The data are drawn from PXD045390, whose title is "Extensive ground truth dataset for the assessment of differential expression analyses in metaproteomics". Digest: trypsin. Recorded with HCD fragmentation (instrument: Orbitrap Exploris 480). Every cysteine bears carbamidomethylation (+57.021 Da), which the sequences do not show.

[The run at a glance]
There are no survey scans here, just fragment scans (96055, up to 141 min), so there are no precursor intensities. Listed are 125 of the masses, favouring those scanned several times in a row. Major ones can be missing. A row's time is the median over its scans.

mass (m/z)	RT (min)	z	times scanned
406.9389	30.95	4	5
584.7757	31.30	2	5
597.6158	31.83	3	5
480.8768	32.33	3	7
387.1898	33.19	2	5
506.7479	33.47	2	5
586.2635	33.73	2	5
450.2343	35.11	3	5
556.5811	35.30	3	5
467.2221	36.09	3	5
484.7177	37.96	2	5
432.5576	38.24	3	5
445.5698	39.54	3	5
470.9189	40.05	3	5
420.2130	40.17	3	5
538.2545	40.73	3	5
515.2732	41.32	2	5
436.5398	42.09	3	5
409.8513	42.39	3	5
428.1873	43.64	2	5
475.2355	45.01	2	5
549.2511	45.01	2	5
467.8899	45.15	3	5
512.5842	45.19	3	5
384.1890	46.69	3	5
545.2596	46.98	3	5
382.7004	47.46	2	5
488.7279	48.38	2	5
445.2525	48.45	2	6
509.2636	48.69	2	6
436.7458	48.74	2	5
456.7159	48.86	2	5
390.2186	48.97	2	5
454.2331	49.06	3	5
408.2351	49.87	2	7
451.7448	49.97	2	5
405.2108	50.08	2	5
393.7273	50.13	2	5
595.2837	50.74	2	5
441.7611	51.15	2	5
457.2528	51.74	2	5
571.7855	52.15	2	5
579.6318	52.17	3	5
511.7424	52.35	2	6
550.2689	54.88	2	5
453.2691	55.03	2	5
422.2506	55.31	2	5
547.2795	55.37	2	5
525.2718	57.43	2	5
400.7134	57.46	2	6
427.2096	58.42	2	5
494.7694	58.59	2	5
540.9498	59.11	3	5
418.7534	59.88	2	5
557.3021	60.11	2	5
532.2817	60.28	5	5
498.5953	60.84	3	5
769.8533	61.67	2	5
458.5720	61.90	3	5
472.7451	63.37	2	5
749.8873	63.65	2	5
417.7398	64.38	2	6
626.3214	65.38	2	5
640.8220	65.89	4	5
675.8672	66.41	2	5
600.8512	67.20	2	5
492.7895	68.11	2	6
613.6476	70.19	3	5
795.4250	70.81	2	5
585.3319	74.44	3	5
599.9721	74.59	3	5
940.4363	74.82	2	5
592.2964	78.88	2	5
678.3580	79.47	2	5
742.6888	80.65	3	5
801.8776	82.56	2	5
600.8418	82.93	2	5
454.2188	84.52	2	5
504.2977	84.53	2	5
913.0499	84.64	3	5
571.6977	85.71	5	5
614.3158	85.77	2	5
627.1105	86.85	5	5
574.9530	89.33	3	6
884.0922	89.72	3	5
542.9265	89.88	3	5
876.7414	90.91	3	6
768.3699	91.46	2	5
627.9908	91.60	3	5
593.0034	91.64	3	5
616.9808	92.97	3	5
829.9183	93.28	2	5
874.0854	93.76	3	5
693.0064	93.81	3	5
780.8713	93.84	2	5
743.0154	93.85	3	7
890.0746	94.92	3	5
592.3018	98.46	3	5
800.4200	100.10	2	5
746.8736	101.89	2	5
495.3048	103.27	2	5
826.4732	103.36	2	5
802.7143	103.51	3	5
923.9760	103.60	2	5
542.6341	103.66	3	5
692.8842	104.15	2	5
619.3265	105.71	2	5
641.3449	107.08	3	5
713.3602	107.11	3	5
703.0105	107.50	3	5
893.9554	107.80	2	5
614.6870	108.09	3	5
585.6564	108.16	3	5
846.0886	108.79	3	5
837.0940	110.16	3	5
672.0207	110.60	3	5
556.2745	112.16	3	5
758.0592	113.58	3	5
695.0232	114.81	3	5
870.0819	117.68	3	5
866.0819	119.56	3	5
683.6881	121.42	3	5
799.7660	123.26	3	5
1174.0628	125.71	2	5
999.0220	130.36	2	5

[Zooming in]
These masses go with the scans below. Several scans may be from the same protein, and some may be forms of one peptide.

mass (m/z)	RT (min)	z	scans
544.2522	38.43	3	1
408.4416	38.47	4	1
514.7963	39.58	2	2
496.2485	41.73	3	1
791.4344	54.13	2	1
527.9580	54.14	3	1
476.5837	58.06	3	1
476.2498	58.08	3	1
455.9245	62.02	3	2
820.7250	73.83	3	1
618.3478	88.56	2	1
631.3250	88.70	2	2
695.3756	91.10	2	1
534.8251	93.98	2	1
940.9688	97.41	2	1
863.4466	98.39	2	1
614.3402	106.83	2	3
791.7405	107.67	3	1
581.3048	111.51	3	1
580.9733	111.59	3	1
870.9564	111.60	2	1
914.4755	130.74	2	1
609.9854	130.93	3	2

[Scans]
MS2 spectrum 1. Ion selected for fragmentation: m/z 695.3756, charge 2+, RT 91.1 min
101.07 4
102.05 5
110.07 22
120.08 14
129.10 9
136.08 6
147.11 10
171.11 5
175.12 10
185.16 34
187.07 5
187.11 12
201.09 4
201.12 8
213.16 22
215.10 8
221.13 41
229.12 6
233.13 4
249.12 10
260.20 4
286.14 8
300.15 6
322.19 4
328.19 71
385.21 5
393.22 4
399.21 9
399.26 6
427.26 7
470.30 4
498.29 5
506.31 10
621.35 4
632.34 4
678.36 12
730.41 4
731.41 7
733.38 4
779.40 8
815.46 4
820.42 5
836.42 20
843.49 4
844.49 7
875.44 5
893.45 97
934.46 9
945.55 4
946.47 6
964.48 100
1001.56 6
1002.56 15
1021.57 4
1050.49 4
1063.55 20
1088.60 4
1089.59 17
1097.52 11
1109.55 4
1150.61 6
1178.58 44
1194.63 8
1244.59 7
Potential peptides:
1. ADLSGTIQNDILK isolated at M+2: likely
Source protein: Methylmalonyl-CoA mutase (pRL90299, Q1M8E3, Rhizobium johnstonii), if the peptide is right
What each peak is: 147.11 [y1], 260.20 [y2], 730.41 [y6], 843.49 [y7], 1001.56 [y9], 1088.60 [y10], 187.07 [b2], 300.15 [b3], 129.10 [y1-H2O], 470.30 [y4-H2O], 101.07 [immonium Q], 731.41 [y6 isotope], 844.49 [y7 isotope], 1002.56 [y9 isotope]

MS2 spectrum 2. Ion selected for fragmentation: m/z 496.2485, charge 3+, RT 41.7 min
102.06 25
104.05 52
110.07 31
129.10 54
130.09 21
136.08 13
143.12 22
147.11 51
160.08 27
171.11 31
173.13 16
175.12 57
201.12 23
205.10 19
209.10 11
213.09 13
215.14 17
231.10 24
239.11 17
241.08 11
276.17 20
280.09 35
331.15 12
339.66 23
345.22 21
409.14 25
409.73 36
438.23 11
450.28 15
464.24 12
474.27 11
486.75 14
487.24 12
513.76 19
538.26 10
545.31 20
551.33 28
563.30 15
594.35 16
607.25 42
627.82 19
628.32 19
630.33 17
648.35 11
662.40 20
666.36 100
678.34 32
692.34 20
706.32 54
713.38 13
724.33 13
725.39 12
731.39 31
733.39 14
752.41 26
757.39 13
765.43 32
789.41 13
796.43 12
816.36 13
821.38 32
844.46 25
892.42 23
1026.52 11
Potential peptides:
1. MTEVTEAMGHRPK: very likely
Source protein: Methylmalonyl-CoA mutase (pRL90299, Q1M8E3, Rhizobium johnstonii)
What each peak is: 147.11 [y1], 594.35 [y5], 725.39 [y6], 796.43 [y7], 1026.52 [y9], 513.76 [y9 2+], 563.30 [y10 2+], 627.82 [y11 2+], 678.34 [y12 2+], 129.10 [y1-H2O], 130.09 [y1-NH3], 205.10 [a2], 102.06 [immonium E], 104.05 [immonium M], 110.07 [immonium H], 628.32 [y11 2+ isotope]
Another precursor seems to contribute: VAEM(+15.99)AEGIR [z=2] - 171.11 [b2], 175.12 [y1], 345.22 [y3], 474.27 [y4], 545.31 [y5], 692.34 [y6], 821.38 [y7], 892.42 [y8]

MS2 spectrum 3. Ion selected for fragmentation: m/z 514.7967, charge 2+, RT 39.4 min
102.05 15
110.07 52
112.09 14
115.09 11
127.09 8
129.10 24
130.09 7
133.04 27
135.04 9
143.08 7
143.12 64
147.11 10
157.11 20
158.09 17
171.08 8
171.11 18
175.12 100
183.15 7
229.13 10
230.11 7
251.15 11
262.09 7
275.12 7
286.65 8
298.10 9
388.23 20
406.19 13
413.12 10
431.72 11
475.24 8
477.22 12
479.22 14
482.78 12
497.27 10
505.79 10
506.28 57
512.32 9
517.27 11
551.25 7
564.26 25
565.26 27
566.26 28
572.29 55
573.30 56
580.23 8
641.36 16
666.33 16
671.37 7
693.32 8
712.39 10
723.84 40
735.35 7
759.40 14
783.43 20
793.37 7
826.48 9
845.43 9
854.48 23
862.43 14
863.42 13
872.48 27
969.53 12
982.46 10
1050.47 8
Potential peptides:
1. RLIEEAAAR: near certain
Source protein: Methylmalonyl-CoA mutase (pRL90299, Q1M8E3, Rhizobium johnstonii)
What each peak is: 175.12 [y1], 388.23 [y4], 517.27 [y5], 759.40 [y7], 872.48 [y8], 512.32 [b4], 641.36 [b5], 712.39 [b6], 783.43 [b7], 854.48 [b8], 157.11 [y1-H2O], 158.09 [y1-NH3], 229.13 [y2-NH3], 826.48 [a8], 505.79 [precursor-H2O 2+], 506.28 [precursor-NH3 2+], 102.05 [immonium E], 112.09 [immonium R-NH3]

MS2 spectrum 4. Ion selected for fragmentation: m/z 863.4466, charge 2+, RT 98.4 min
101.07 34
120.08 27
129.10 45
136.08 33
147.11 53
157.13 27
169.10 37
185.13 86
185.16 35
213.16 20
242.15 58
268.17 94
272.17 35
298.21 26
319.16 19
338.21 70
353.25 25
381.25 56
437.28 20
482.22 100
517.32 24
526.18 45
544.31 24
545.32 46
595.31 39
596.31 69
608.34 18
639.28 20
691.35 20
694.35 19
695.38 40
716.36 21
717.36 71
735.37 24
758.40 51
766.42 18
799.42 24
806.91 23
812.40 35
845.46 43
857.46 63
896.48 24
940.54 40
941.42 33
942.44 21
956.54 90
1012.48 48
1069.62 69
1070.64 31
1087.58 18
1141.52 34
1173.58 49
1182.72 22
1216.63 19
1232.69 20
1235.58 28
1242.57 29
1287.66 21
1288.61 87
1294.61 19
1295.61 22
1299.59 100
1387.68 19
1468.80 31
Potential peptides:
1. EQGGGDIIVVCGGVIPR: very likely
Source protein: Methylmalonyl-CoA mutase (pRL90299, Q1M8E3, Rhizobium johnstonii)
What each peak is: 272.17 [y2], 758.40 [y7], 857.46 [y8], 956.54 [y9], 1069.62 [y10], 1468.80 [y15], 1242.57 [b13], 526.18 [b6-H2O], 639.28 [b7-H2O], 101.07 [immonium Q]
Another precursor seems to contribute: IALQGTEAEGM(+15.99)SNLFK [z=2] - 147.11 [y1], 185.13 [b2], 298.21 [b3], 608.34 [y5], 812.40 [y7], 1012.48 [y9], 1141.52 [y10], 1299.59 [y12]

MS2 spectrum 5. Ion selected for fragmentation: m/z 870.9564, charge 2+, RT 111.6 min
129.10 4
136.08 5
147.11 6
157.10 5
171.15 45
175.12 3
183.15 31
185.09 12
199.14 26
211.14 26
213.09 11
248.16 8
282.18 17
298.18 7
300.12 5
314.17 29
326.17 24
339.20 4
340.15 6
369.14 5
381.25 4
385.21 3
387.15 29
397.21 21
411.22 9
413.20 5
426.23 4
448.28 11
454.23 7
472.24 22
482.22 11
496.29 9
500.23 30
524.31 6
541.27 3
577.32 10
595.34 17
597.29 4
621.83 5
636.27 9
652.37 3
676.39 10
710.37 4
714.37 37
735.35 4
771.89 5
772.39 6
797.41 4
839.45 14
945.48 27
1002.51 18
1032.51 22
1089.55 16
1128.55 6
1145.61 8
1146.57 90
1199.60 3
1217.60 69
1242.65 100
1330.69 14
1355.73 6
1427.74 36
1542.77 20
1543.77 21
Potential peptides:
1. VVDPLAGSYYVESLTK: near certain
Source protein: Methylmalonyl-CoA mutase (pRL90299, Q1M8E3, Rhizobium johnstonii)
What each peak is: 147.11 [y1], 248.16 [y2], 448.28 [y4], 577.32 [y5], 676.39 [y6], 839.45 [y7], 1002.51 [y8], 1089.55 [y9], 1146.57 [y10], 1217.60 [y11], 1330.69 [y12], 1427.74 [y13], 714.37 [y13 2+], 1542.77 [y14], 771.89 [y14 2+], 199.14 [b2], 314.17 [b3], 411.22 [b4], 524.31 [b5], 595.34 [b6], 652.37 [b7], 129.10 [y1-H2O], 1128.55 [y10-H2O], 1199.60 [y11-H2O], 171.15 [a2], 183.15 [int PL-CO], 211.14 [int PL], 213.09 [int DP], 282.18 [int PLA], 326.17 [int DPL], 339.20 [int PLAG], 397.21 [int DPLA], 426.23 [int PLAGS], 136.08 [immonium Y], 772.39 [y14 2+ isotope], 1543.77 [y14 isotope]
Another precursor seems to contribute: SPSDLPISPLVGEMSGR [z=2] - 175.12 [y1], 185.09 [b2], 387.15 [b4], 500.23 [b5], 597.29 [b6], 636.27 [y6], 710.37 [b7], 735.35 [y7], 797.41 [b8], 945.48 [y9], 1032.51 [y10], 1242.65 [y12], 1355.73 [y13]

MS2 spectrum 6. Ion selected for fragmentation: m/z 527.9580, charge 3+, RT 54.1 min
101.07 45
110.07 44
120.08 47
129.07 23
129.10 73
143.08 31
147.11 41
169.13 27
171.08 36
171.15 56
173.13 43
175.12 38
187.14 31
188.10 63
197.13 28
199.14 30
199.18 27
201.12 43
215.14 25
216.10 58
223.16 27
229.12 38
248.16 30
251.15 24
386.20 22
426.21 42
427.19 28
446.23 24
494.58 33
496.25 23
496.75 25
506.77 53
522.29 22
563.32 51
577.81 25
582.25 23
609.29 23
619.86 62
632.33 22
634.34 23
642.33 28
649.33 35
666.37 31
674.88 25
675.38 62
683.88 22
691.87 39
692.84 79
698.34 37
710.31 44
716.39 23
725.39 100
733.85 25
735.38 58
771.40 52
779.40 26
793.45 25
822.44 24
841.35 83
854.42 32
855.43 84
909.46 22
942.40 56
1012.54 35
Potential peptides:
1. NTQLILQHETGVTK: near certain
Source protein: Methylmalonyl-CoA mutase (pRL90299, Q1M8E3, Rhizobium johnstonii)
What each peak is: 147.11 [y1], 248.16 [y2], 634.34 [y6], 771.40 [y7], 386.20 [y7 2+], 1012.54 [y9], 506.77 [y9 2+], 563.32 [y10 2+], 619.86 [y11 2+], 683.88 [y12 2+], 216.10 [b2], 129.10 [y1-H2O], 674.88 [y12-H2O 2+], 675.38 [y12-NH3 2+], 188.10 [a2], 522.29 [precursor-NH3 3+], 101.07 [immonium Q], 110.07 [immonium H]

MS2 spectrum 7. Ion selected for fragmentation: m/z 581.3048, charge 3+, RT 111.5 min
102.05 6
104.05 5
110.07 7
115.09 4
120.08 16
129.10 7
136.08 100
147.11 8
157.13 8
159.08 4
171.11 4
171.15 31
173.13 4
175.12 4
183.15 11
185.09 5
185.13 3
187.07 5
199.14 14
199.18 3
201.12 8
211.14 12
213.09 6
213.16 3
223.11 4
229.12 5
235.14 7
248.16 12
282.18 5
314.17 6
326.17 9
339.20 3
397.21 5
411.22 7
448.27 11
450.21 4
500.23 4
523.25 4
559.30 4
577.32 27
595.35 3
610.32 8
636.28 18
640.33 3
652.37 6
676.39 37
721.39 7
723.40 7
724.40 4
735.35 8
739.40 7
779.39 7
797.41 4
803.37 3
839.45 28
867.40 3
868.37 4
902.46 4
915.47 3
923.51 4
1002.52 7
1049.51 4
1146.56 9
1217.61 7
Potential peptides:
1. VVDPLAGSYYVESLTK isolated at M+1: near certain
Source protein: Methylmalonyl-CoA mutase (pRL90299, Q1M8E3, Rhizobium johnstonii)
What each peak is: 147.11 [y1], 248.16 [y2], 448.27 [y4], 577.32 [y5], 676.39 [y6], 839.45 [y7], 1002.52 [y8], 1146.56 [y10], 1217.61 [y11], 199.14 [b2], 314.17 [b3], 411.22 [b4], 595.35 [b6], 652.37 [b7], 739.40 [b8], 902.46 [b9], 129.10 [y1-H2O], 559.30 [y5-H2O], 721.39 [b8-H2O], 171.15 [a2], 157.13 [int LA-CO], 173.13 [int SL-CO], 183.15 [int PL-CO], 185.09 [int DP-CO], 185.13 [int LA], 201.12 [int SL], 211.14 [int PL], 213.09 [int DP], 229.12 [int VE], 282.18 [int PLA], 326.17 [int DPL], 339.20 [int PLAG], 397.21 [int DPLA], 102.05 [immonium E], 136.08 [immonium Y]

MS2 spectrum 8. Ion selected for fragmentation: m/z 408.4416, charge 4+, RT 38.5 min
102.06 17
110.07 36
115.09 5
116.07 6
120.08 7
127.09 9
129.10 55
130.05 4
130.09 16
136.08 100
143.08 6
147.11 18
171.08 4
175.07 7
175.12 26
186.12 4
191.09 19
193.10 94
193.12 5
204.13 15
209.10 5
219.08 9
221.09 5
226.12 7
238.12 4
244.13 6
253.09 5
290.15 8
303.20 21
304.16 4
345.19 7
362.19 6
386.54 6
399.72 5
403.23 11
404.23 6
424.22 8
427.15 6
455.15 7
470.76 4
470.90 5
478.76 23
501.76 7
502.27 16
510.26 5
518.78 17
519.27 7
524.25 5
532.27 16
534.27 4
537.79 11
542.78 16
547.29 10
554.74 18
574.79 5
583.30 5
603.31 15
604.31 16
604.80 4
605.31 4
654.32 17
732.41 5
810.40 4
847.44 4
Potential peptides:
1. GYDSDHPRVEGDVGK: near certain
Source protein: Methylmalonyl-CoA mutase (pRL90299, Q1M8E3, Rhizobium johnstonii)
What each peak is: 147.11 [y1], 204.13 [y2], 303.20 [y3], 478.76 [y9 2+], 547.29 [y10 2+], 604.80 [y11 2+], 470.90 [y13 3+], 221.09 [b2], 129.10 [y1-H2O], 130.09 [y1-NH3], 186.12 [y2-H2O], 193.10 [a2], 253.09 [int DH], 455.15 [int DSDH], 654.32 [int PRVEGD], 102.06 [immonium E], 110.07 [immonium H], 136.08 [immonium Y]

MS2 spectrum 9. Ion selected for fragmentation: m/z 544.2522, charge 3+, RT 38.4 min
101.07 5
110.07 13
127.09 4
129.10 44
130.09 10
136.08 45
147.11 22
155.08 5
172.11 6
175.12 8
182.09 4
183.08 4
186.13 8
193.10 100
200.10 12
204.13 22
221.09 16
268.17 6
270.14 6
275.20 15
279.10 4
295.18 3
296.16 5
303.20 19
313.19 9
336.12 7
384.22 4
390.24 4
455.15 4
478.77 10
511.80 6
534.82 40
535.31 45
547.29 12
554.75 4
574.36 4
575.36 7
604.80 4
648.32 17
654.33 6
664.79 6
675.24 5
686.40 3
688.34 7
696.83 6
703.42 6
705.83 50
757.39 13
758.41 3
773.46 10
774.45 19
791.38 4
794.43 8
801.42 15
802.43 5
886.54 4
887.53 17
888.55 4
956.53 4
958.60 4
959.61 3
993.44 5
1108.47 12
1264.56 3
Same neutral mass as scan 8, at another charge and at about the same time. Recurring here: that scan's b2, y1, y2, y3, y9 2+, y10 2+ and y11 2+.
Potential peptides:
1. GYDSDHPRVEGDVGK: near certain
Source protein: Methylmalonyl-CoA mutase (pRL90299, Q1M8E3, Rhizobium johnstonii)
What each peak is: 147.11 [y1], 204.13 [y2], 303.20 [y3], 956.53 [y9], 478.77 [y9 2+], 547.29 [y10 2+], 604.80 [y11 2+], 648.32 [y12 2+], 705.83 [y13 2+], 221.09 [b2], 336.12 [b3], 675.24 [b6], 129.10 [y1-H2O], 130.09 [y1-NH3], 186.13 [y2-H2O], 696.83 [y13-H2O 2+], 193.10 [a2], 279.10 [int YD], 455.15 [int DSDH], 110.07 [immonium H], 136.08 [immonium Y]

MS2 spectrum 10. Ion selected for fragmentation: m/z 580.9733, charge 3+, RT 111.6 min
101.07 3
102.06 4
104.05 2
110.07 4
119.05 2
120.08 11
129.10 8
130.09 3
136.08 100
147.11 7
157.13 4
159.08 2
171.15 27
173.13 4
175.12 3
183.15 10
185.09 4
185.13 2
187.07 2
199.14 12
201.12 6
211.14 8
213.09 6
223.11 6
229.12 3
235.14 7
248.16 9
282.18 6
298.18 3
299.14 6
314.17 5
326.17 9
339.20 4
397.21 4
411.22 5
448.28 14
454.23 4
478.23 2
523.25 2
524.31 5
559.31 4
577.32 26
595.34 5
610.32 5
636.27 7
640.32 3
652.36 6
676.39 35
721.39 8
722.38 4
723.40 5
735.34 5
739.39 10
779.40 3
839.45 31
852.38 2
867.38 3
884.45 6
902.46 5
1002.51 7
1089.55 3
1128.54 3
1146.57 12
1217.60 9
The same neutral mass as scan 5, in a different charge state and at about the same time. Shared peaks include that scan's y4, y5, y6, y7, y8, y9, y10 and y11.
Potential peptides:
1. VVDPLAGSYYVESLTK: near certain
Source protein: Methylmalonyl-CoA mutase (pRL90299, Q1M8E3, Rhizobium johnstonii)
What each peak is: 147.11 [y1], 248.16 [y2], 448.28 [y4], 577.32 [y5], 676.39 [y6], 839.45 [y7], 1002.51 [y8], 1089.55 [y9], 1146.57 [y10], 1217.60 [y11], 199.14 [b2], 314.17 [b3], 411.22 [b4], 524.31 [b5], 595.34 [b6], 652.36 [b7], 739.39 [b8], 902.46 [b9], 129.10 [y1-H2O], 130.09 [y1-NH3], 559.31 [y5-H2O], 1128.54 [y10-H2O], 721.39 [b8-H2O], 884.45 [b9-H2O], 171.15 [a2], 157.13 [int LA-CO], 173.13 [int SL-CO], 183.15 [int PL-CO], 185.09 [int DP-CO], 185.13 [int LA], 201.12 [int SL], 211.14 [int PL], 213.09 [int DP], 229.12 [int VE], 282.18 [int PLA], 326.17 [int DPL], 339.20 [int PLAG], 397.21 [int DPLA], 102.06 [immonium E], 136.08 [immonium Y]

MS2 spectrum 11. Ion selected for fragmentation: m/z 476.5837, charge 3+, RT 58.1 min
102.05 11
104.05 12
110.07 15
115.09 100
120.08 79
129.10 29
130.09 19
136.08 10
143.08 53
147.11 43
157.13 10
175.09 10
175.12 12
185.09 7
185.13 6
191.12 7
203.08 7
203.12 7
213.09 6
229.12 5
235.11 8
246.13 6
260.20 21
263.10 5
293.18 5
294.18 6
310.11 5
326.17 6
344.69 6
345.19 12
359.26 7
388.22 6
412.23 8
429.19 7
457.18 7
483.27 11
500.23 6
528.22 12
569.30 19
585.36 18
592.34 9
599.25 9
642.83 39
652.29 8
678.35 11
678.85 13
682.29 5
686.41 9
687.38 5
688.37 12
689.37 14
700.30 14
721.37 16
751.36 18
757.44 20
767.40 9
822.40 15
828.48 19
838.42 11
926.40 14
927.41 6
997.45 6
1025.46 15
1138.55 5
Potential peptides:
1. AAFGDHAATPEVIK isolated at M+1: near certain
Source protein: Methylmalonyl-CoA mutase (pRL90299, Q1M8E3, Rhizobium johnstonii)
What each peak is: 147.11 [y1], 260.20 [y2], 359.26 [y3], 585.36 [y5], 293.18 [y5 2+], 686.41 [y6], 757.44 [y7], 828.48 [y8], 483.27 [y9 2+], 569.30 [y11 2+], 642.83 [y12 2+], 678.35 [y13 2+], 143.08 [b2], 129.10 [y1-H2O], 130.09 [y1-NH3], 652.29 [b7-H2O], 115.09 [a2], 229.12 [int EV], 310.11 [int GDH], 326.17 [int PEV], 457.18 [int FGDH], 102.05 [immonium E], 110.07 [immonium H], 120.08 [immonium F], 678.85 [y13 2+ isotope]

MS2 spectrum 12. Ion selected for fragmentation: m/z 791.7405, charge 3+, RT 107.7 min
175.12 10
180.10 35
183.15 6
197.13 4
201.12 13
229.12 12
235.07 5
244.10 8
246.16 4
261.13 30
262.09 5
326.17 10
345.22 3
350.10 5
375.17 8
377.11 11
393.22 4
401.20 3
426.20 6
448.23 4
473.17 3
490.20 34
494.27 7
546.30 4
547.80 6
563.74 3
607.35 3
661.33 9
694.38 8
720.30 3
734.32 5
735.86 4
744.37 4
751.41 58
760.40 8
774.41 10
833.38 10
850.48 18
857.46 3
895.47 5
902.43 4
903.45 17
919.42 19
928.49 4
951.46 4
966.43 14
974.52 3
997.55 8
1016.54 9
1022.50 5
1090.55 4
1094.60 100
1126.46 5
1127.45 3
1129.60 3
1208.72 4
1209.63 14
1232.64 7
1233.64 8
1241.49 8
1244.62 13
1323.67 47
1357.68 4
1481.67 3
Potential peptides:
1. YRLDNEQPIDILEIDNSAVR: very likely
Source protein: Methylmalonyl-CoA mutase (pRL90299, Q1M8E3, Rhizobium johnstonii)
What each peak is: 175.12 [y1], 345.22 [y3], 546.30 [y5], 661.33 [y6], 774.41 [y7], 903.45 [y8], 1016.54 [y9], 919.42 [b7], 1357.68 [b11]
Another precursor seems to contribute: IM(+15.99)NDPFVGSLTFAR [z=2] - 246.16 [y2], 261.13 [b2], 375.17 [b3], 393.22 [y3], 490.20 [b4], 494.27 [y4], 734.32 [b6], 751.41 [y7], 833.38 [b7], 850.48 [y8], 997.55 [y9], 1094.60 [y10], 1209.63 [y11], 1323.67 [y12]

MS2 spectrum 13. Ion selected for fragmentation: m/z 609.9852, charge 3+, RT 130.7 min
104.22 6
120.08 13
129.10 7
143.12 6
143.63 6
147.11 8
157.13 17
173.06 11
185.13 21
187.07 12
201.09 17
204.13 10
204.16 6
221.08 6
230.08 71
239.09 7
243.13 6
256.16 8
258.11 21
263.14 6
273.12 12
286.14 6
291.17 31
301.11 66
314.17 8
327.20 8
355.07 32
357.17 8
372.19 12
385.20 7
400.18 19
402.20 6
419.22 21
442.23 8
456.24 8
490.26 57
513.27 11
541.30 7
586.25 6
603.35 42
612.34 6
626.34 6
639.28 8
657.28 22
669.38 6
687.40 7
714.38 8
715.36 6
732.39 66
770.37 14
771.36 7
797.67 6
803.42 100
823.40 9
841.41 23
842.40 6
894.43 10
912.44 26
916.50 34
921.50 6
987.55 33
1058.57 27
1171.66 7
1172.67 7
Potential peptides:
1. DGGAVGEALAALAEIAQSGK: near certain
Source protein: Methylmalonyl-CoA mutase (pRL90299, Q1M8E3, Rhizobium johnstonii)
What each peak is: 147.11 [y1], 204.13 [y2], 291.17 [y3], 419.22 [y4], 490.26 [y5], 603.35 [y6], 732.39 [y7], 803.42 [y8], 916.50 [y9], 987.55 [y10], 1058.57 [y11], 1171.66 [y12], 173.06 [b2], 230.08 [b3], 301.11 [b4], 400.18 [b5], 586.25 [b7], 657.28 [b8], 770.37 [b9], 841.41 [b10], 912.44 [b11], 129.10 [y1-H2O], 402.20 [y4-NH3], 714.38 [y7-H2O], 715.36 [y7-NH3], 639.28 [b8-H2O], 823.40 [b10-H2O], 894.43 [b11-H2O], 273.12 [a4], 372.19 [a5], 157.13 [int AL-CO], 185.13 [int AL], 187.07 [int GE], 201.09 [int EA], 243.13 [int EI], 256.16 [int ALA], 258.11 [int GEA], 286.14 [int VGE], 314.17 [int EAL], 327.20 [int ALAA], 357.17 [int AVGE], 385.20 [int EALA], 442.23 [int EIAQ], 1172.67 [y12 isotope]

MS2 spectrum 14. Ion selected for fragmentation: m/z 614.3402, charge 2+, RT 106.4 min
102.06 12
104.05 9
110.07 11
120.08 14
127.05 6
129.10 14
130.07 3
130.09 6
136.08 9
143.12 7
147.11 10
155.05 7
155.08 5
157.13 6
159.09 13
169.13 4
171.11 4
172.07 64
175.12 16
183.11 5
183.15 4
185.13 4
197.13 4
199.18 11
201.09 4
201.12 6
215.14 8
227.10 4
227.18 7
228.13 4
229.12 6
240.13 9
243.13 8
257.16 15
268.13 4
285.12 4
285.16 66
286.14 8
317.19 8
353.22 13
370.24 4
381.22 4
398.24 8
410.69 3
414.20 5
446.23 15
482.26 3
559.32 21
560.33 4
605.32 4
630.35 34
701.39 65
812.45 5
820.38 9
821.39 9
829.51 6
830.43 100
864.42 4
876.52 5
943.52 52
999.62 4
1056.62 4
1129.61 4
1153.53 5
Potential peptides:
1. GNLLEAAIEAAR: near certain
Source protein: Methylmalonyl-CoA mutase (pRL90299, Q1M8E3, Rhizobium johnstonii)
What each peak is: 175.12 [y1], 317.19 [y3], 446.23 [y4], 559.32 [y5], 630.35 [y6], 701.39 [y7], 830.43 [y8], 943.52 [y9], 172.07 [b2], 285.16 [b3], 398.24 [b4], 155.05 [b2-NH3], 268.13 [b3-NH3], 381.22 [b4-NH3], 257.16 [a3], 370.24 [a4], 157.13 [int AI-CO], 185.13 [int AI], 199.18 [int LL-CO], 201.09 [int EA], 215.14 [int LE-CO], 227.18 [int LL], 228.13 [int NL], 243.13 [int LE], 102.06 [immonium E]

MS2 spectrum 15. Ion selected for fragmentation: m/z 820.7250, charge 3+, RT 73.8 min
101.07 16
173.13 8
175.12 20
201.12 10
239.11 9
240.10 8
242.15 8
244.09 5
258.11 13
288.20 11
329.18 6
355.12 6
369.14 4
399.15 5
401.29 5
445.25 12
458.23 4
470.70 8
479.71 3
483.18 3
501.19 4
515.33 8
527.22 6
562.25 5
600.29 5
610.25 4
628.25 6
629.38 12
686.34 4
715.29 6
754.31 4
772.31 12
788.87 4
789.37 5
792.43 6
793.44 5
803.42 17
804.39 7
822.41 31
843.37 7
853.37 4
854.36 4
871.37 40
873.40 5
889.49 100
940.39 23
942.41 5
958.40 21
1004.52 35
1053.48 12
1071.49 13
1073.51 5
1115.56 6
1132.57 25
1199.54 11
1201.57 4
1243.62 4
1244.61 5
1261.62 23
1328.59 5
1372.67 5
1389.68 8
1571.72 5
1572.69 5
Potential peptides:
1. THCQTSGVSLQEQDPYNNIIR: near certain
Source protein: Methylmalonyl-CoA mutase (pRL90299, Q1M8E3, Rhizobium johnstonii)
What each peak is: 175.12 [y1], 288.20 [y2], 401.29 [y3], 515.33 [y4], 629.38 [y5], 792.43 [y6], 889.49 [y7], 445.25 [y7 2+], 1004.52 [y8], 1132.57 [y9], 1261.62 [y10], 1389.68 [y11], 239.11 [b2], 399.15 [b3], 628.25 [b5], 715.29 [b6], 772.31 [b7], 871.37 [b8], 958.40 [b9], 479.71 [b9 2+], 1071.49 [b10], 1199.54 [b11], 1328.59 [b12], 1115.56 [y9-NH3], 1243.62 [y10-H2O], 1244.61 [y10-NH3], 1372.67 [y11-NH3], 686.34 [y11-H2O 2+], 610.25 [b5-H2O], 853.37 [b8-H2O], 940.39 [b9-H2O], 470.70 [b9-H2O 2+], 1053.48 [b10-H2O], 843.37 [a8], 173.13 [int SL-CO], 201.12 [int SL], 240.10 [int QE-H2O], 242.15 [int LQ], 244.09 [int QD], 258.11 [int QE], 329.18 [int SLQ], 501.19 [int QEQD], 101.07 [immonium Q]

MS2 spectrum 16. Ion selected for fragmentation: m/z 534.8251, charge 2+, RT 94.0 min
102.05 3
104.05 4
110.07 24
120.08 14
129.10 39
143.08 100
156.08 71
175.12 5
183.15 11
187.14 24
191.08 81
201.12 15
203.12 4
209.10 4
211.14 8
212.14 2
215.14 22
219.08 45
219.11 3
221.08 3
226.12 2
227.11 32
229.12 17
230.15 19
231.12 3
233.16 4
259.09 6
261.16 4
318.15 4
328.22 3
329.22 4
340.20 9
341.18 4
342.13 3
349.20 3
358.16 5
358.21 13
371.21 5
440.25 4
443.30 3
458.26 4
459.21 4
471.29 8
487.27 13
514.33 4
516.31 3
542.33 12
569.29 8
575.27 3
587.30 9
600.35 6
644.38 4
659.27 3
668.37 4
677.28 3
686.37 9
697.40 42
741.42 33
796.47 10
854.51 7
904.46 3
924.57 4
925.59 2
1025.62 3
Potential peptides:
1. TLLPQLIDR: very likely
Source protein: Methylmalonyl-CoA mutase (pRL90299, Q1M8E3, Rhizobium johnstonii)
What each peak is: 175.12 [y1], 516.31 [y4], 644.38 [y5], 741.42 [y6], 371.21 [y6 2+], 854.51 [y7], 215.14 [b2], 328.22 [b3], 187.14 [a2]
Another precursor seems to contribute: SMVEETKVPLFLAH [z=3] - 156.08 [y1], 219.08 [b2], 227.11 [y2], 318.15 [b3], 340.20 [y3], 487.27 [y4], 600.35 [y5], 677.28 [b6], 697.40 [y6], 796.47 [y7], 924.57 [y8], 1025.62 [y9]

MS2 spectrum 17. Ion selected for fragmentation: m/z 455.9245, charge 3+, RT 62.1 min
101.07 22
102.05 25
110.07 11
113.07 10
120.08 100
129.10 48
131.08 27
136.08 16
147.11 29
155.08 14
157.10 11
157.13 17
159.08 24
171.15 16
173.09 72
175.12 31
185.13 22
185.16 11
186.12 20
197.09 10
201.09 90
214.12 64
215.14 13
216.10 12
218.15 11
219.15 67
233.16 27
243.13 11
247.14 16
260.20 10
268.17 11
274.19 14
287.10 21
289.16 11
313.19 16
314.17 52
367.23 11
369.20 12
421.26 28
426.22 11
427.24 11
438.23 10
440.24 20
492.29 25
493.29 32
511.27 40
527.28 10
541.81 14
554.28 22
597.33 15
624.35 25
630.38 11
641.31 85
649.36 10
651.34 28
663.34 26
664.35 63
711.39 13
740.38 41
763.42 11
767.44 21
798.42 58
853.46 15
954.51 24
Potential peptides:
1. VNVVGVSSLAAGHR: near certain
Source protein: Methylmalonyl-CoA mutase (pRL90299, Q1M8E3, Rhizobium johnstonii)
What each peak is: 175.12 [y1], 369.20 [y3], 440.24 [y4], 511.27 [y5], 624.35 [y6], 711.39 [y7], 798.42 [y8], 954.51 [y10], 214.12 [b2], 313.19 [b3], 197.09 [b2-NH3], 186.12 [a2], 110.07 [immonium H]

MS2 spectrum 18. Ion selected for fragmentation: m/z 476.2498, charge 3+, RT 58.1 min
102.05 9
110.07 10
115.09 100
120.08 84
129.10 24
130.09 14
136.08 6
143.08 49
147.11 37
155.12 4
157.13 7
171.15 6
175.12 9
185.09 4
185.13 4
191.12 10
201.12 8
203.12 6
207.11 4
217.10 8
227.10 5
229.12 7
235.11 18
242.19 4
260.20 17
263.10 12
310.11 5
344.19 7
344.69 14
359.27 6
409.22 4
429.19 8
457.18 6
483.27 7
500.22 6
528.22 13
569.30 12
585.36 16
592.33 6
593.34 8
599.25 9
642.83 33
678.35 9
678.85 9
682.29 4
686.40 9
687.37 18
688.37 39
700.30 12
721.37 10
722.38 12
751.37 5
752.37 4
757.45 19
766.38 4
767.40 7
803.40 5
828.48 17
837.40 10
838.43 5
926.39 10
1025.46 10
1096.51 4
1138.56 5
Potential peptides:
1. AAFGDHAATPEVIK: near certain
Source protein: Methylmalonyl-CoA mutase (pRL90299, Q1M8E3, Rhizobium johnstonii)
What each peak is: 147.11 [y1], 260.20 [y2], 359.27 [y3], 585.36 [y5], 686.40 [y6], 757.45 [y7], 828.48 [y8], 483.27 [y9 2+], 569.30 [y11 2+], 642.83 [y12 2+], 678.35 [y13 2+], 143.08 [b2], 599.25 [b6], 129.10 [y1-H2O], 130.09 [y1-NH3], 242.19 [y2-H2O], 115.09 [a2], 227.10 [int PE], 310.11 [int GDH], 457.18 [int FGDH], 102.05 [immonium E], 110.07 [immonium H], 120.08 [immonium F], 678.85 [y13 2+ isotope]
Another precursor seems to contribute: LDEALYAR [z=2] - 175.12 [y1], 229.12 [b2], 409.22 [y3], 593.34 [y5], 722.38 [y6], 837.40 [y7]

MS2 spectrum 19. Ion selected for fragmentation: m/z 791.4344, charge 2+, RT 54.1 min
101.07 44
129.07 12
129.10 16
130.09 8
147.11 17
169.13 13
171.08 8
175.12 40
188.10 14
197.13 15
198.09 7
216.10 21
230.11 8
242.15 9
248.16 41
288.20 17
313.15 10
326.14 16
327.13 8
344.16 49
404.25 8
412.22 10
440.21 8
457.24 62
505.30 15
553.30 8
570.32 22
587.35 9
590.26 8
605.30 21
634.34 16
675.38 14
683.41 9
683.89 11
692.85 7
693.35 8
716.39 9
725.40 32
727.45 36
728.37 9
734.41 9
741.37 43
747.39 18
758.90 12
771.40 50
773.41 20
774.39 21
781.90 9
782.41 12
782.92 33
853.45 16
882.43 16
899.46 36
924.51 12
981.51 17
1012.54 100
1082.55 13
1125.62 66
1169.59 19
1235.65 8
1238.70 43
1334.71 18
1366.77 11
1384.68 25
Same neutral mass as scan 6, at another charge and at about the same time. Recurring here: that scan's b2, y1, y2, y6, y7, y9 and y12 2+.
Potential peptides:
1. NTQLILQHETGVTK: near certain
Source protein: Methylmalonyl-CoA mutase (pRL90299, Q1M8E3, Rhizobium johnstonii)
What each peak is: 147.11 [y1], 248.16 [y2], 404.25 [y4], 505.30 [y5], 634.34 [y6], 771.40 [y7], 899.46 [y8], 1012.54 [y9], 1125.62 [y10], 1238.70 [y11], 1366.77 [y12], 683.89 [y12 2+], 734.41 [y13 2+], 216.10 [b2], 344.16 [b3], 457.24 [b4], 570.32 [b5], 683.41 [b6], 1235.65 [b11], 1334.71 [b12], 129.10 [y1-H2O], 130.09 [y1-NH3], 882.43 [y8-NH3], 675.38 [y12-NH3 2+], 725.40 [y13-H2O 2+], 198.09 [b2-H2O], 326.14 [b3-H2O], 327.13 [b3-NH3], 440.21 [b4-NH3], 553.30 [b5-NH3], 188.10 [a2], 782.92 [precursor-NH3 2+], 230.11 [int TQ], 242.15 [int QL], 101.07 [immonium Q]

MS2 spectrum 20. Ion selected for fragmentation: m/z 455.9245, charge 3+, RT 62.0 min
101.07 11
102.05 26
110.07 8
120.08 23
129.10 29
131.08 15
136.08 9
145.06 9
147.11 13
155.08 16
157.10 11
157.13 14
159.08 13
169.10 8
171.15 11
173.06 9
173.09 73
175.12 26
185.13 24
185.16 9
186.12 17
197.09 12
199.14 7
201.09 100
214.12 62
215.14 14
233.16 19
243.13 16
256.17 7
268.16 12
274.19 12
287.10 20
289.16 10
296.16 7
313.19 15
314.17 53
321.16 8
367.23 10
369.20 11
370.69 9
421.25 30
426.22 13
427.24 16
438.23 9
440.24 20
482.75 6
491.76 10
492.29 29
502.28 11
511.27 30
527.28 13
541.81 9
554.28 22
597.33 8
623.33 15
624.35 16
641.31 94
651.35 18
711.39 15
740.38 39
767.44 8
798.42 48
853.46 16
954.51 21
The same precursor as scan 17 and at about the same time. Shared peaks include that scan's b3, y1, y3, y4, y5, y7, y8 and y10.
Potential peptides:
1. VNVVGVSSLAAGHR: near certain
Source protein: Methylmalonyl-CoA mutase (pRL90299, Q1M8E3, Rhizobium johnstonii)
What each peak is: 175.12 [y1], 369.20 [y3], 440.24 [y4], 511.27 [y5], 711.39 [y7], 798.42 [y8], 954.51 [y10], 214.12 [b2], 313.19 [b3], 197.09 [b2-NH3], 296.16 [b3-NH3], 186.12 [a2], 256.17 [int VVG], 110.07 [immonium H]
Another precursor seems to contribute: DGNMAFVR [z=2] - 173.06 [b2], 274.19 [y2], 287.10 [b3], 421.25 [y3], 492.29 [y4], 623.33 [y5]

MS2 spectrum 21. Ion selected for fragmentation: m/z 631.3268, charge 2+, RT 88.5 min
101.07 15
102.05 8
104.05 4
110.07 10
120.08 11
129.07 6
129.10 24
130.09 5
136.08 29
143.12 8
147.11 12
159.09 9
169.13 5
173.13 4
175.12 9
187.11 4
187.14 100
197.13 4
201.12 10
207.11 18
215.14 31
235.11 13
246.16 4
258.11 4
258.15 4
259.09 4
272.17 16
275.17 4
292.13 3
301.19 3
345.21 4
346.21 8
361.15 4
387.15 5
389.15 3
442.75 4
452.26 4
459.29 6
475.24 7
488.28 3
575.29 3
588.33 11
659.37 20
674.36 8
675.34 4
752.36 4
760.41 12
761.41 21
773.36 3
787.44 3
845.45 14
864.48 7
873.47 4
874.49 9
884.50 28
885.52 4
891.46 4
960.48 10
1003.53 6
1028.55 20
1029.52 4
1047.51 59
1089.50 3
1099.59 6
Potential peptides:
1. TLSDWAELAQK: near certain
Source protein: Methylmalonyl-CoA mutase (pRL90299, Q1M8E3, Rhizobium johnstonii)
What each peak is: 147.11 [y1], 275.17 [y2], 346.21 [y3], 459.29 [y4], 588.33 [y5], 659.37 [y6], 845.45 [y7], 960.48 [y8], 1047.51 [y9], 215.14 [b2], 129.10 [y1-H2O], 130.09 [y1-NH3], 258.15 [y2-NH3], 197.13 [b2-H2O], 187.14 [a2], 173.13 [int LS-CO], 201.12 [int LS], 101.07 [immonium Q], 102.05 [immonium E], 159.09 [immonium W]
Another precursor seems to contribute: YAGSPLWIEAR [z=2] - 175.12 [y1], 235.11 [b2], 246.16 [y2], 292.13 [b3], 674.36 [y5], 787.44 [y6], 884.50 [y7], 1028.55 [y9], 1099.59 [y10]

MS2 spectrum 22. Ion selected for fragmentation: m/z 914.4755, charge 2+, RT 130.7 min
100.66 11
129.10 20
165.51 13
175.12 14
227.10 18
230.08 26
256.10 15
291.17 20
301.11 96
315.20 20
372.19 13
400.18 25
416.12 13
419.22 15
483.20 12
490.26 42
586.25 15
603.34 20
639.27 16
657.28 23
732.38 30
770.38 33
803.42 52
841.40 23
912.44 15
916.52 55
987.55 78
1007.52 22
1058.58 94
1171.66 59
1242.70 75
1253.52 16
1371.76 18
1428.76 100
Same neutral mass as scan 13, in a different charge state and at about the same time. Recurring here: scan 13's y5, y6, y7, y8, y9, y10, y11 and y12.
Potential peptides:
1. DGGAVGEALAALAEIAQSGK: near certain
Source protein: Methylmalonyl-CoA mutase (pRL90299, Q1M8E3, Rhizobium johnstonii)
What each peak is: 291.17 [y3], 419.22 [y4], 490.26 [y5], 603.34 [y6], 732.38 [y7], 803.42 [y8], 916.52 [y9], 987.55 [y10], 1058.58 [y11], 1171.66 [y12], 1242.70 [y13], 1371.76 [y14], 1428.76 [y15], 230.08 [b3], 301.11 [b4], 400.18 [b5], 586.25 [b7], 657.28 [b8], 770.38 [b9], 841.40 [b10], 912.44 [b11], 129.10 [y1-H2O], 639.27 [b8-H2O], 1007.52 [b12-H2O], 372.19 [a5]

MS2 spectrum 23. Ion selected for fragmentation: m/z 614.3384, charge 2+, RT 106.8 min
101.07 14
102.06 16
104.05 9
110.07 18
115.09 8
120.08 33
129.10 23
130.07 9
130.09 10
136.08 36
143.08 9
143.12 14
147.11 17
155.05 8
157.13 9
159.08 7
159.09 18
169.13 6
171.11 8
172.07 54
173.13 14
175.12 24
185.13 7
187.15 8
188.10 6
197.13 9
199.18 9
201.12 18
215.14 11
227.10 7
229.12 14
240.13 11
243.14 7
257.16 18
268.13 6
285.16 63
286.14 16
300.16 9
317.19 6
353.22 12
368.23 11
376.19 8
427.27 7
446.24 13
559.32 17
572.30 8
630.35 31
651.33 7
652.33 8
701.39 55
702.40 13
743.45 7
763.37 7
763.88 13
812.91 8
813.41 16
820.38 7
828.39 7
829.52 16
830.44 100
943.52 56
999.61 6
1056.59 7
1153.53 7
Same precursor as scan 14 and at about the same time. Shared peaks include that scan's y1, y3, y4, y5, y6, y7, y8 and y9.
Potential peptides:
1. GNLLEAAIEAAR: near certain
Source protein: Methylmalonyl-CoA mutase (pRL90299, Q1M8E3, Rhizobium johnstonii)
What each peak is: 175.12 [y1], 317.19 [y3], 446.24 [y4], 559.32 [y5], 630.35 [y6], 701.39 [y7], 830.44 [y8], 943.52 [y9], 172.07 [b2], 285.16 [b3], 813.41 [y8-NH3], 155.05 [b2-NH3], 268.13 [b3-NH3], 652.33 [b7-NH3], 257.16 [a3], 115.09 [int AA-CO], 143.08 [int AA], 157.13 [int AI-CO], 185.13 [int AI], 215.14 [int LE-CO], 243.14 [int LE], 102.06 [immonium E]

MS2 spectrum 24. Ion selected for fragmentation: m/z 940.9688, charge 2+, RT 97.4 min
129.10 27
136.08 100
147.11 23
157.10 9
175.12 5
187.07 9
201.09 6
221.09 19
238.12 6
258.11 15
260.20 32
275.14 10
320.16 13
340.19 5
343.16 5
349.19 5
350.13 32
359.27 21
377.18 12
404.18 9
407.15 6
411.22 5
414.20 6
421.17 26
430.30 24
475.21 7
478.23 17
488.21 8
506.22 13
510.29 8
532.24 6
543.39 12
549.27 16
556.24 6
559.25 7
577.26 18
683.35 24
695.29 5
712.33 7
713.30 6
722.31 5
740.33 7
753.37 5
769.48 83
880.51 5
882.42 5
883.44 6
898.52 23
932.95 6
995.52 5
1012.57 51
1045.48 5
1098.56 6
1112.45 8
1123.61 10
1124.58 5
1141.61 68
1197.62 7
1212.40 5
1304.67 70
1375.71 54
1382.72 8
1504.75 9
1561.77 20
Potential peptides:
1. GVYGEAYENEPELAVLK: near certain
Source protein: Methylmalonyl-CoA mutase (pRL90299, Q1M8E3, Rhizobium johnstonii)
What each peak is: 147.11 [y1], 260.20 [y2], 359.27 [y3], 430.30 [y4], 543.39 [y5], 769.48 [y7], 898.52 [y8], 1012.57 [y9], 1141.61 [y10], 1304.67 [y11], 1375.71 [y12], 1504.75 [y13], 1561.77 [y14], 157.10 [b2], 320.16 [b3], 377.18 [b4], 506.22 [b5], 577.26 [b6], 740.33 [b7], 1112.45 [b10], 880.51 [y8-H2O], 1123.61 [y10-H2O], 1124.58 [y10-NH3], 488.21 [b5-H2O], 559.25 [b6-H2O], 722.31 [b7-H2O], 129.10 [a2], 349.19 [a4], 478.23 [a5], 549.27 [a6], 712.33 [a7], 187.07 [int GE], 201.09 [int EA], 221.09 [int YG], 258.11 [int GEA], 340.19 [int PEL], 350.13 [int YGE], 407.15 [int YEN], 411.22 [int PELA], 421.17 [int YGEA], 510.29 [int PELAV], 136.08 [immonium Y]

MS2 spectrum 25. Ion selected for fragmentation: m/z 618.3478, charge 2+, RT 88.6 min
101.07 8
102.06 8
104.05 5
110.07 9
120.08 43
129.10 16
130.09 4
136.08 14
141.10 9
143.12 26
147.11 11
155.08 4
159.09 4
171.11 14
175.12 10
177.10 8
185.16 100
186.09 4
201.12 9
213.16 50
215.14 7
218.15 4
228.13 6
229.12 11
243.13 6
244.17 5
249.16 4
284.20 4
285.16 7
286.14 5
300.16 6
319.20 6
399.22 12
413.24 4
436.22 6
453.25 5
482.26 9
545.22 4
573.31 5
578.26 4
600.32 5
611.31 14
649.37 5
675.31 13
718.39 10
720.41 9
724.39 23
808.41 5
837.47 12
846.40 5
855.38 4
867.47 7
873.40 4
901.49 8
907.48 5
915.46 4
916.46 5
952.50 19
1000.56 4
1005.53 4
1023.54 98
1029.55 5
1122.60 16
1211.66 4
Potential peptides:
1. IVADIIEYTAK: near certain
Source protein: Methylmalonyl-CoA mutase (pRL90299, Q1M8E3, Rhizobium johnstonii)
What each peak is: 147.11 [y1], 218.15 [y2], 319.20 [y3], 482.26 [y4], 611.31 [y5], 724.39 [y6], 837.47 [y7], 952.50 [y8], 1023.54 [y9], 1122.60 [y10], 213.16 [b2], 284.20 [b3], 399.22 [b4], 129.10 [y1-H2O], 130.09 [y1-NH3], 201.12 [y2-NH3], 1005.53 [y9-H2O], 185.16 [a2], 143.12 [int VA-CO], 171.11 [int VA], 215.14 [int IE-CO], 229.12 [int DI], 243.13 [int IE], 300.16 [int ADI], 413.24 [int ADII], 102.06 [immonium E], 136.08 [immonium Y]

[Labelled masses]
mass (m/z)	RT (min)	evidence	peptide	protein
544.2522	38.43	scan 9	GYDSDHPRVEGDVGK	Methylmalonyl-CoA mutase (Q1M8E3)
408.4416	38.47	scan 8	GYDSDHPRVEGDVGK	Methylmalonyl-CoA mutase (Q1M8E3)
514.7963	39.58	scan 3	RLIEEAAAR	Methylmalonyl-CoA mutase (Q1M8E3)
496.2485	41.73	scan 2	MTEVTEAMGHRPK	Methylmalonyl-CoA mutase (Q1M8E3)
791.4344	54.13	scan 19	NTQLILQHETGVTK	Methylmalonyl-CoA mutase (Q1M8E3)
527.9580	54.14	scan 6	NTQLILQHETGVTK	Methylmalonyl-CoA mutase (Q1M8E3)
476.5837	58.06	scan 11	AAFGDHAATPEVIK isolated at M+1	Methylmalonyl-CoA mutase (Q1M8E3)
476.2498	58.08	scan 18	AAFGDHAATPEVIK	Methylmalonyl-CoA mutase (Q1M8E3)
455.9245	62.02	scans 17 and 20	VNVVGVSSLAAGHR	Methylmalonyl-CoA mutase (Q1M8E3)
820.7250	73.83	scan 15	THCQTSGVSLQEQDPYNNIIR	Methylmalonyl-CoA mutase (Q1M8E3)
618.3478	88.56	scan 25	IVADIIEYTAK	Methylmalonyl-CoA mutase (Q1M8E3)
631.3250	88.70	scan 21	TLSDWAELAQK	Methylmalonyl-CoA mutase (Q1M8E3)
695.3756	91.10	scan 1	ADLSGTIQNDILK isolated at M+2 (uncertain)	Methylmalonyl-CoA mutase (Q1M8E3), if the peptide is right
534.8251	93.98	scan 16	TLLPQLIDR	Methylmalonyl-CoA mutase (Q1M8E3)
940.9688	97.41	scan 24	GVYGEAYENEPELAVLK	Methylmalonyl-CoA mutase (Q1M8E3)
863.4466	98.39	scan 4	EQGGGDIIVVCGGVIPR	Methylmalonyl-CoA mutase (Q1M8E3)
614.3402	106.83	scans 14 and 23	GNLLEAAIEAAR	Methylmalonyl-CoA mutase (Q1M8E3)
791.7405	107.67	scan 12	YRLDNEQPIDILEIDNSAVR	Methylmalonyl-CoA mutase (Q1M8E3)
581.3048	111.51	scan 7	VVDPLAGSYYVESLTK isolated at M+1	Methylmalonyl-CoA mutase (Q1M8E3)
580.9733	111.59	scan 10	VVDPLAGSYYVESLTK	Methylmalonyl-CoA mutase (Q1M8E3)
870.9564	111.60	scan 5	VVDPLAGSYYVESLTK	Methylmalonyl-CoA mutase (Q1M8E3)
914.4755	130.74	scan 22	DGGAVGEALAALAEIAQSGK	Methylmalonyl-CoA mutase (Q1M8E3)
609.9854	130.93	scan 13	DGGAVGEALAALAEIAQSGK	Methylmalonyl-CoA mutase (Q1M8E3)

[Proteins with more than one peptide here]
- Scans 2, 3, 4, 5, 6, 7, 8, 9, 10, 11, 12, 13, 14, 15, 16, 17, 18, 19, 20, 21, 22, 23, 24 and 25: 16 peptides of Methylmalonyl-CoA mutase (pRL90299, Q1M8E3, Rhizobium johnstonii). These scans cover residues 5-15, 112-126, 208-218, 315-335, 373-402, 432-440, 458-477, 492-523, 537-567, 570-582, 632-654 and 657-673 of its 712 residues. Scan 1 may belong here too.